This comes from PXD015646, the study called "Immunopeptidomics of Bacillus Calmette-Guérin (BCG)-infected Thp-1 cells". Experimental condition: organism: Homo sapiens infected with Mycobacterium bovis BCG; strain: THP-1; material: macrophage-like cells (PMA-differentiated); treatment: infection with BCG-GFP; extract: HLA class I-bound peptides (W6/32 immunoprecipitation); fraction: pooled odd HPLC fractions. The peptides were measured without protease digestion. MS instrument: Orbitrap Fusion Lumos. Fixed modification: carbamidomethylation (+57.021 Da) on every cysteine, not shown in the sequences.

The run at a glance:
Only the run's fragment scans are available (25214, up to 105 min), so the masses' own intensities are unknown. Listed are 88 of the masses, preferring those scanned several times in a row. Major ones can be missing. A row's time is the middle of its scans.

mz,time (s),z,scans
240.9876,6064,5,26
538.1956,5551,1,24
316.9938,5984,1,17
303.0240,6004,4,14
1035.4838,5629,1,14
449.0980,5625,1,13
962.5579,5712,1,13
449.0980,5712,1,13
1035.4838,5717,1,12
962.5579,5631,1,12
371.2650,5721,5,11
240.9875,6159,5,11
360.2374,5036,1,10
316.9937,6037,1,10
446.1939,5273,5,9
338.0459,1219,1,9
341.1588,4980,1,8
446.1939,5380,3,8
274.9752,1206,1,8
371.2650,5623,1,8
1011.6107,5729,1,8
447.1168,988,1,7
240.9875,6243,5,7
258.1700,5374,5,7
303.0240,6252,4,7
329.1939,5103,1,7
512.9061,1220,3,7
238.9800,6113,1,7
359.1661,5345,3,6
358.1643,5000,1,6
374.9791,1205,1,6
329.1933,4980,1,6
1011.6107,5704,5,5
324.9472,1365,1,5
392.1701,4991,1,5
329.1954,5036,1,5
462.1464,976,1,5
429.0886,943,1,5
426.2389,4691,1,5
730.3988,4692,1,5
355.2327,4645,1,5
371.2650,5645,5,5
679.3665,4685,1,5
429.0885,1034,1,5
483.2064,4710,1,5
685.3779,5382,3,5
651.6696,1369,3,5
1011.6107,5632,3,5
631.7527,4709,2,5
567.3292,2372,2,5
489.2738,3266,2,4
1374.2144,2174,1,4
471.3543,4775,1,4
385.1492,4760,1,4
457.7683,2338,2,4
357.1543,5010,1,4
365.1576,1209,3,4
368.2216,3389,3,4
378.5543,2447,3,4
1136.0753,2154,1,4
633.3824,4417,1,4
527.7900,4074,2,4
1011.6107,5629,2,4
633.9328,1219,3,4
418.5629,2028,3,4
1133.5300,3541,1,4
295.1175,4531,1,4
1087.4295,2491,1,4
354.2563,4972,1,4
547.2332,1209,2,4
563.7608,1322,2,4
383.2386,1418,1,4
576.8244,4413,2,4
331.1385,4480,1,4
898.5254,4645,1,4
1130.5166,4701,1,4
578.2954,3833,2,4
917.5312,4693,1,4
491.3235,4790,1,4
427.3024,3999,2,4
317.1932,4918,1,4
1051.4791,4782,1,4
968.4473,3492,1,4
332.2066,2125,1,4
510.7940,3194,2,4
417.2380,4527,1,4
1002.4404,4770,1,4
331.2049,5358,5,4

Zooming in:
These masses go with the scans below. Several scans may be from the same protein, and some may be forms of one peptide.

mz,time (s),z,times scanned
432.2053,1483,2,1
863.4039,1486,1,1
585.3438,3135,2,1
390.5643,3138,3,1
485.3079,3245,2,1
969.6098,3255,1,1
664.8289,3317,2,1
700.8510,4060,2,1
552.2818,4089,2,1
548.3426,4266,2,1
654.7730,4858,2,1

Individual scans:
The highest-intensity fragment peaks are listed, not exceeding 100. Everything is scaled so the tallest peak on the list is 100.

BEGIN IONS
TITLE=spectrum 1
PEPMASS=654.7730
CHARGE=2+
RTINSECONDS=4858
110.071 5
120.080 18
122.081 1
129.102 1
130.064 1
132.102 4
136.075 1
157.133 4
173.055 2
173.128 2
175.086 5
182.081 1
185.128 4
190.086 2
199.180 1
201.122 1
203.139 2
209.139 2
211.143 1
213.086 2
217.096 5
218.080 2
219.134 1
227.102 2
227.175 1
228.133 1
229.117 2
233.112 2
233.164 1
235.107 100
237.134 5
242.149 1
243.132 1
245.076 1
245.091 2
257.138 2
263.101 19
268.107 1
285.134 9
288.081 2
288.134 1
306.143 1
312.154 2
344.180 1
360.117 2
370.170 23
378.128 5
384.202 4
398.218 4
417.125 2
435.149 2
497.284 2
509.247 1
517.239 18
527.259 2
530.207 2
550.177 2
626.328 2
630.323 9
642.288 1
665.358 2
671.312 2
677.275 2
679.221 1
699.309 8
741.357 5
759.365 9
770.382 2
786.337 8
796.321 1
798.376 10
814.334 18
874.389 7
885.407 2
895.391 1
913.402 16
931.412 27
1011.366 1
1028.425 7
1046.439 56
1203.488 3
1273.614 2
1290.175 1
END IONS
Fragment matches: 233.112 [y2 +VD], 370.170 [y3 +H], 517.239 [y4 +F], 630.323 [y5 +I], 759.365 [y6 +E], 874.389 [y7 +D], 931.412 [y8 +G], 1046.439 [y9 +D], 263.101 [b2 +DF], 378.128 [b3 +D], 435.149 [b4 +G], 550.177 [b5 +D], 679.221 [b6 +E], 741.357 [y6-H2O], 913.402 [y8-H2O], 1028.425 [y9-H2O], 245.091 [b2-H2O], 360.117 [b3-H2O], 235.107 [a2], 173.055 [int. DG], 209.139 [int. HV-CO], 237.134 [int. HV], 243.132 [int. EI], 245.076 [int. DE], 257.138 [int. FH-CO], 285.134 [int. FH], 288.081 [int. DGD], 384.202 [int. FHV], 398.218 [int. IFH], 417.125 [int. DGDE], 497.284 [int. IFHV], 527.259 [int. EIFH], 110.071 [Imm-H], 120.080 [Imm-F]
Candidate peptides: {"DFDGDEIFHVD": "99%"}

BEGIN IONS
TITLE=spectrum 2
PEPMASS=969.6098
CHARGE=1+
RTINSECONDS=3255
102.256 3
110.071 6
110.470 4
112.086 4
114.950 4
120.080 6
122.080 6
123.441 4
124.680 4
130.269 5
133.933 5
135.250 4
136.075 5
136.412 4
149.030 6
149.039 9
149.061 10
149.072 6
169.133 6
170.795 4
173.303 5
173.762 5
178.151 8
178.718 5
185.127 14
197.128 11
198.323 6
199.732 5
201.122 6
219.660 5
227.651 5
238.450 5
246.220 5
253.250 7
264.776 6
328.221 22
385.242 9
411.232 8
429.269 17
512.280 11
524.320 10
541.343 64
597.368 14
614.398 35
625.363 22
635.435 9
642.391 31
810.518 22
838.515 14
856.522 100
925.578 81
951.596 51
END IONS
Fragment matches: 328.221 [y3 +PVL], 429.269 [y4 +T], 856.522 [y8], 185.127 [b2 +IA], 385.242 [b4 +IS], 541.343 [b5 +R], 642.391 [b6 +T], 838.515 [b8 +PV], 524.320 [b5-NH3], 625.363 [b6-NH3], 614.398 [a6], 810.518 [a8], 951.596 [precursor-H2O], 169.133 [int. PV-CO], 197.128 [int. PV], 201.122 [int. IS], 112.086 [Imm-R-NH3]
Candidate peptides: {"IAISRTPVL": "98%"}

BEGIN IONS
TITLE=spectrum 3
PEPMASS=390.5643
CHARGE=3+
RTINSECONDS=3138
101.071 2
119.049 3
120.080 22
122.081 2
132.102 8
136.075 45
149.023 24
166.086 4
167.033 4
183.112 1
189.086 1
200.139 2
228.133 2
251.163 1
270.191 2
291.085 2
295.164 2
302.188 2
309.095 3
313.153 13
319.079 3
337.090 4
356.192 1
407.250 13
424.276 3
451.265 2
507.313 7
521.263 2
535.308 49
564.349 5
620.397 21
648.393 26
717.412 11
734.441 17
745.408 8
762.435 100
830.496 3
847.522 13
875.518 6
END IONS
Fragment matches: 132.102 [y1 +L], 295.164 [y2 +Y], 270.191 [b2 +RL], 407.250 [b3 +H], 535.308 [b4 +Q], 648.393 [b5 +I], 762.435 [b6 +N], 875.518 [b7 +I], 745.408 [b6-NH3], 507.313 [a4], 620.397 [a5], 734.441 [a6], 847.522 [a7], 200.139 [int. IN-CO], 228.133 [int. IN], 356.192 [int. QIN], 101.071 [Imm-Q], 136.075 [Imm-Y]
Candidate peptides: {"RLHQINIYL": "99%"}

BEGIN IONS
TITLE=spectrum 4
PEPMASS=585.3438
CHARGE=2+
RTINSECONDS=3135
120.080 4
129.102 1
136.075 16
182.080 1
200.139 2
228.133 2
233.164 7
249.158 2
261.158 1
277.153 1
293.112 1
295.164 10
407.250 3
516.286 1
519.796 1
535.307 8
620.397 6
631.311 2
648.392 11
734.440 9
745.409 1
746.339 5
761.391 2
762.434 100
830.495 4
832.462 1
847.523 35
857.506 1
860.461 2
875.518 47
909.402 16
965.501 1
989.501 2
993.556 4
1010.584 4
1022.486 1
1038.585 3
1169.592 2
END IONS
Same neutral mass as scan 3, at another charge and at about the same time. The peaks in common include scan 3's b3, b4, b5, b6, b7 and y2.
Fragment matches: 295.164 [y2 +YL], 407.250 [b3 +RLH], 535.307 [b4 +Q], 648.392 [b5 +I], 762.434 [b6 +N], 875.518 [b7 +I], 1038.585 [b8 +Y], 519.796 [b8²⁺], 277.153 [y2-H2O], 745.409 [b6-NH3], 857.506 [b7-H2O], 620.397 [a5], 734.440 [a6], 847.523 [a7], 1010.584 [a8], 200.139 [int. IN-CO], 228.133 [int. IN], 136.075 [Imm-Y]
Candidate peptides: {"RLHQINIYL": "95%"}

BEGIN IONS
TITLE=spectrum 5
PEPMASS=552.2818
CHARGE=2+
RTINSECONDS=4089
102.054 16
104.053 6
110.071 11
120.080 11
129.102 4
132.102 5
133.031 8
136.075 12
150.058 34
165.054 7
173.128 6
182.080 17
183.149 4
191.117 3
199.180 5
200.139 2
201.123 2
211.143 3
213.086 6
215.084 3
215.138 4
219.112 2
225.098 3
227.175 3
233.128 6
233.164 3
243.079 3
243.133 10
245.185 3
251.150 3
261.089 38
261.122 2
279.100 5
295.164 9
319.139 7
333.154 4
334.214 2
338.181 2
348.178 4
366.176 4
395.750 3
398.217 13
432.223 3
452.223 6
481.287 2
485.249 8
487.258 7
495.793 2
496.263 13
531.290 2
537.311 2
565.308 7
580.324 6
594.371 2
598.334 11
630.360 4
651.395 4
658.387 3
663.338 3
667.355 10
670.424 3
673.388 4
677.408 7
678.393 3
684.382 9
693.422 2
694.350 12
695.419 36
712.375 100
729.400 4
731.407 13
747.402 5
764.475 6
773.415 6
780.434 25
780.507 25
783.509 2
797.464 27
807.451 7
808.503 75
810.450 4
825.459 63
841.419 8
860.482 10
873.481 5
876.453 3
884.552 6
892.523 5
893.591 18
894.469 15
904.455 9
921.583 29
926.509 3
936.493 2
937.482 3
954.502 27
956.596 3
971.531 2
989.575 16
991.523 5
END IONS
Fragment matches: 150.058 [y1 +M], 279.100 [y2 +E], 398.217 [b3 +FLH], 485.249 [b4 +S], 598.334 [b5 +L], 712.375 [b6 +N], 825.459 [b7 +I], 954.502 [b8 +E], 261.089 [y2-H2O], 580.324 [b5-H2O], 348.178 [b6-NH3²⁺], 807.451 [b7-H2O], 936.493 [b8-H2O], 937.482 [b8-NH3], 233.164 [a2], 684.382 [a6], 797.464 [a7], 926.509 [a8], 338.181 [int. LHS], 452.223 [int. HSLN], 102.054 [Imm-E], 104.053 [Imm-M], 110.071 [Imm-H], 120.080 [Imm-F]
Candidate peptides: {"FLHSLNIEM": "95%"}
Looks chimeric with: LPYTVVIHY (2+), giving 182.080 [y1], 211.143 [b2], 319.139 [y2], 432.223 [y3], 531.290 [y4], 630.360 [y5], 673.388 [b6], 731.407 [y6], 894.469 [y7], 991.523 [y8]

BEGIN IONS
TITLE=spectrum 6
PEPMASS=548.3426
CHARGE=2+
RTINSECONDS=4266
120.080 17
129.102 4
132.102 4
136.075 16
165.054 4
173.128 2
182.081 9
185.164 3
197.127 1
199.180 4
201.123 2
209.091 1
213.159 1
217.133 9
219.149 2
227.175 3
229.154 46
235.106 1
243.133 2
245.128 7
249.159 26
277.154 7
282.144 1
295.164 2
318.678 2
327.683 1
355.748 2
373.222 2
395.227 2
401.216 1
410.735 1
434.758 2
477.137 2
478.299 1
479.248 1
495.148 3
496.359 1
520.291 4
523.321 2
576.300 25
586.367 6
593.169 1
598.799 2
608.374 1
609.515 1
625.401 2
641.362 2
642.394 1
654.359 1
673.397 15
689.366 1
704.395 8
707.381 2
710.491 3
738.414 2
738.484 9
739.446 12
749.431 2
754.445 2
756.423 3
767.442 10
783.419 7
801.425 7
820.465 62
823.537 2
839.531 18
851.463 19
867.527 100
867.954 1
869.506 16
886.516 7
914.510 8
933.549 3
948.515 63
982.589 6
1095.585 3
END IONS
Fragment matches: 132.102 [y1 +L], 229.154 [y2 +P], 756.423 [y6], 869.506 [y7 +I], 982.589 [y8 +L], 227.175 [b2 +IL], 496.359 [b4 +IR], 625.401 [b5 +E], 738.484 [b6 +L], 867.527 [b7 +E], 738.414 [y6-H2O], 608.374 [b5-NH3], 199.180 [a2], 710.491 [a6], 839.531 [a7]
Candidate peptides: {"ILIRELEPL": "99%"}
Looks chimeric with: FPFKPPSIY (2+), giving 182.081 [y1], 245.128 [b2], 295.164 [y2], 479.248 [y4], 520.291 [b4], 576.300 [y5], 704.395 [y6], 801.425 [b7], 851.463 [y7], 914.510 [b8], 948.515 [y8]

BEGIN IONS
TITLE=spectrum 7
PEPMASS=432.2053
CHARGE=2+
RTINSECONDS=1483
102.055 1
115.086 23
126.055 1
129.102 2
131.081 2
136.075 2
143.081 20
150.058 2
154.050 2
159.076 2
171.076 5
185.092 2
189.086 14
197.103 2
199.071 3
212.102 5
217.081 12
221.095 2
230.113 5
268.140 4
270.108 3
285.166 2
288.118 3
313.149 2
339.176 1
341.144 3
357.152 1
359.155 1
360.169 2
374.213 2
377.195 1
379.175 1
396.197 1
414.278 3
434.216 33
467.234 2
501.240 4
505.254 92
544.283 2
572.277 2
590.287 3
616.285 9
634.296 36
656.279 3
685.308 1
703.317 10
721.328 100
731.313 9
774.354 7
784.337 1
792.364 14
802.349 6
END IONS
Fragment matches: 150.058 [y1 +M], 221.095 [y2 +A], 377.195 [y3 +R], 434.216 [y4 +G], 505.254 [y5 +A], 634.296 [y6 +E], 721.328 [y7 +S], 792.364 [y8 +A], 143.081 [b2 +AA], 230.113 [b3 +S], 359.155 [b4 +E], 360.169 [y3-NH3], 616.285 [y6-H2O], 703.317 [y7-H2O], 774.354 [y8-H2O], 212.102 [b3-H2O], 341.144 [b4-H2O], 115.086 [a2], 131.081 [int. AS-CO], 159.076 [int. AS], 189.086 [int. SE-CO], 199.071 [int. SE-H2O], 217.081 [int. SE], 270.108 [int. ASE-H2O], 285.166 [int. AGR], 288.118 [int. ASE], 102.055 [Imm-E]
Candidate peptides: {"AASEAGRAM": "99%"}

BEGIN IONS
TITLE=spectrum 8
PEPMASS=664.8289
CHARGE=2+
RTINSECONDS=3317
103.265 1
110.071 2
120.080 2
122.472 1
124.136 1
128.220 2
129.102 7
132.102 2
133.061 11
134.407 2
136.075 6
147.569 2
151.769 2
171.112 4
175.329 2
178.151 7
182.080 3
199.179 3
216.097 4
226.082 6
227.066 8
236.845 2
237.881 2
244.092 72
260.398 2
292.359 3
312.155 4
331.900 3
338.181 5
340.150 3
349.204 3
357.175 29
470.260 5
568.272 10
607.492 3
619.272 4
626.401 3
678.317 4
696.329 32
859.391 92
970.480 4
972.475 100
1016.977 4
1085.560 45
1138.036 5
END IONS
Fragment matches: 182.080 [y1 +Y], 338.181 [y2 +R], 568.272 [y4 +TE], 696.329 [y5 +Q], 859.391 [y6 +Y], 972.475 [y7 +L], 1085.560 [y8 +I], 244.092 [b2 +DQ], 357.175 [b3 +I], 470.260 [b4 +L], 678.317 [y5-H2O], 226.082 [b2-H2O], 227.066 [b2-NH3], 340.150 [b3-NH3], 216.097 [a2], 136.075 [Imm-Y]
Candidate peptides: {"DQILYQTERY": "99%"}

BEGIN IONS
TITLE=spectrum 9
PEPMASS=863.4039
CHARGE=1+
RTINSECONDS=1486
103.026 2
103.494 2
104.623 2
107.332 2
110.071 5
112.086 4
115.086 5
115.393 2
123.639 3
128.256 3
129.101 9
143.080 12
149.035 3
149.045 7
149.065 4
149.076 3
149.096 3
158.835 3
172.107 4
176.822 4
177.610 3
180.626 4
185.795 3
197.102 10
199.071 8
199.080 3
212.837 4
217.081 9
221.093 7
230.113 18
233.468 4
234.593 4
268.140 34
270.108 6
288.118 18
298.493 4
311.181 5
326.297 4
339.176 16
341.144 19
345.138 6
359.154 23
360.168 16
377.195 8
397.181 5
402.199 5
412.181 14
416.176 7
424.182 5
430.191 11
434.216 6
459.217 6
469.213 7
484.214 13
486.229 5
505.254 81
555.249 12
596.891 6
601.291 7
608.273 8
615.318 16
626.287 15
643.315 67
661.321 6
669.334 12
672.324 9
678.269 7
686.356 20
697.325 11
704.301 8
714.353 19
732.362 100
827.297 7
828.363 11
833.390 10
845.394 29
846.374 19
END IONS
The same neutral mass as scan 7, in a different charge state and at about the same time. Recurring here: that scan's b2, b3, b4, y2, y3, y4 and y5.
Fragment matches: 221.093 [y2 +AM], 377.195 [y3 +R], 434.216 [y4 +G], 505.254 [y5 +A], 143.080 [b2 +AA], 230.113 [b3 +S], 359.154 [b4 +E], 430.191 [b5 +A], 643.315 [b7 +GR], 714.353 [b8 +A], 704.301 [y7-NH3], 341.144 [b4-H2O], 412.181 [b5-H2O], 626.287 [b7-NH3], 697.325 [b8-NH3], 115.086 [a2], 402.199 [a5], 615.318 [a7], 686.356 [a8], 845.394 [precursor-H2O], 846.374 [precursor-NH3], 199.071 [int. SE-H2O], 217.081 [int. SE], 270.108 [int. ASE-H2O], 288.118 [int. ASE], 345.138 [int. SEAG], 112.086 [Imm-R-NH3]
Candidate peptides: {"AASEAGRAM": "99%"}

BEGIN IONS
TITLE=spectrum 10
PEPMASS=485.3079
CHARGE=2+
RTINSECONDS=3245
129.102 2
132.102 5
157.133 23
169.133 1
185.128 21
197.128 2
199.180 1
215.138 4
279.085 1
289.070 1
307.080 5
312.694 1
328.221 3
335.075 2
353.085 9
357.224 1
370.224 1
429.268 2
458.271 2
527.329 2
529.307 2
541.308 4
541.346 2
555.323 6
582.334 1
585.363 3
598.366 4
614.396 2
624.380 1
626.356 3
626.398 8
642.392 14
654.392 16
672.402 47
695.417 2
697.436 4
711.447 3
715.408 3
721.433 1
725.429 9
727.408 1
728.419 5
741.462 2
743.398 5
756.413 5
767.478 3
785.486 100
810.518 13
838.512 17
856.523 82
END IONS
Same neutral mass as scan 2, in a different charge state and at about the same time. Shared peaks include scan 2's b2, b5, b6, b8, y3, y4 and y8.
Fragment matches: 132.102 [y1 +L], 328.221 [y3 +PV], 429.268 [y4 +T], 672.402 [y6 +SR], 785.486 [y7 +I], 856.523 [y8 +A], 185.128 [b2 +IA], 541.346 [b5 +ISR], 642.392 [b6 +T], 370.224 [b7²⁺ +P], 838.512 [b8 +V], 654.392 [y6-H2O], 767.478 [y7-H2O], 624.380 [b6-H2O], 312.694 [b6-H2O²⁺], 721.433 [b7-H2O], 157.133 [a2], 614.396 [a6], 810.518 [a8], 169.133 [int. PV-CO], 197.128 [int. PV], 357.224 [int. ISR], 458.271 [int. ISRT]
Candidate peptides: {"IAISRTPVL": "99%"}

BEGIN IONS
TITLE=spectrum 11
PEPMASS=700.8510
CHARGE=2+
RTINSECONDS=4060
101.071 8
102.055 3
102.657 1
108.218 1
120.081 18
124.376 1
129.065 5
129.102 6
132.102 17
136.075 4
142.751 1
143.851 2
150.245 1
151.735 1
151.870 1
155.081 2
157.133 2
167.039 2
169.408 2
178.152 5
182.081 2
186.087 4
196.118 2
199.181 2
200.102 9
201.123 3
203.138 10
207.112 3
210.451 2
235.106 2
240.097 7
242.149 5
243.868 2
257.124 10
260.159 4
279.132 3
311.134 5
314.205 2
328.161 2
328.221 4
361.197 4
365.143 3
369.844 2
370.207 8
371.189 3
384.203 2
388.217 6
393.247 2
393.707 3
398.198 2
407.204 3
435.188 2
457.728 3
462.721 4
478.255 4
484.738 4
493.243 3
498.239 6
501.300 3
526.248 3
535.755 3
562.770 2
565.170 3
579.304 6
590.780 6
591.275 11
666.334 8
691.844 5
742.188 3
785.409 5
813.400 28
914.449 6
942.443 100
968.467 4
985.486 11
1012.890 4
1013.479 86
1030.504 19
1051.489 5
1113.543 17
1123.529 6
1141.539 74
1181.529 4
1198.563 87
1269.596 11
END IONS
Fragment matches: 132.102 [y1 +L], 203.138 [y2 +A], 260.159 [y3 +G], 388.217 [y4 +Q], 361.197 [b3 +FGR], 579.304 [b5 +FA], 666.334 [b6 +S], 813.400 [b7 +F], 407.204 [b7²⁺], 942.443 [b8 +E], 1013.479 [b9 +A], 1141.539 [b10 +Q], 1198.563 [b11 +G], 1269.596 [b12 +A], 242.149 [y3-H2O], 370.207 [y4-H2O], 371.189 [y4-NH3], 398.198 [b7-H2O²⁺], 462.721 [b8-H2O²⁺], 498.239 [b9-H2O²⁺], 1123.529 [b10-H2O], 1181.529 [b11-NH3], 590.780 [b11-H2O²⁺], 591.275 [b11-NH3²⁺], 785.409 [a7], 914.449 [a8], 985.486 [a9], 1113.543 [a10], 691.844 [precursor-H2O²⁺], 129.065 [int. GA], 186.087 [int. QG], 200.102 [int. AQ], 207.112 [int. SF-CO], 235.106 [int. SF], 257.124 [int. AQG], 328.161 [int. AQGA], 435.188 [int. ASFE], 101.071 [Imm-Q], 102.055 [Imm-E], 120.081 [Imm-F]
Candidate peptides: {"FGRFASFEAQGAL": "99%"}

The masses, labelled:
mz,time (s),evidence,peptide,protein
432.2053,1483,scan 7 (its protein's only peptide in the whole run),AASEAGRAM,FAM50A (rests on one peptide)
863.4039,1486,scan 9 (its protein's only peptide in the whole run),AASEAGRAM,FAM50A (rests on one peptide)
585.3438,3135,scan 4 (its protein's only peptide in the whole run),RLHQINIYL,GALNT12 (rests on one peptide)
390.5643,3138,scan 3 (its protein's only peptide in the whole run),RLHQINIYL,GALNT12 (rests on one peptide)
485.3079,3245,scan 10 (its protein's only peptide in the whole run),IAISRTPVL,GHITM (rests on one peptide)
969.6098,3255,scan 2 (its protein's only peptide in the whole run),IAISRTPVL,GHITM (rests on one peptide)
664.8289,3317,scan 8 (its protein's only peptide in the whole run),DQILYQTERY,MLEC (rests on one peptide)
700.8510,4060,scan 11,FGRFASFEAQGAL,HLA-DRA
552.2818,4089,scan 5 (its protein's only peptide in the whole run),FLHSLNIEM,PHF8 (rests on one peptide)
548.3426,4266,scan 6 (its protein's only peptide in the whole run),ILIRELEPL,HSD17B7 (rests on one peptide)
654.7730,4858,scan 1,DFDGDEIFHVD,HLA-DRA

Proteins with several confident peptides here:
- Scans 1 and 11: 2 peptides of HLA class II histocompatibility antigen, DR alpha chain (HLA-DRA, P01903, Homo sapiens). These scans cover residues 50-60 and 73-85 of its 254 residues.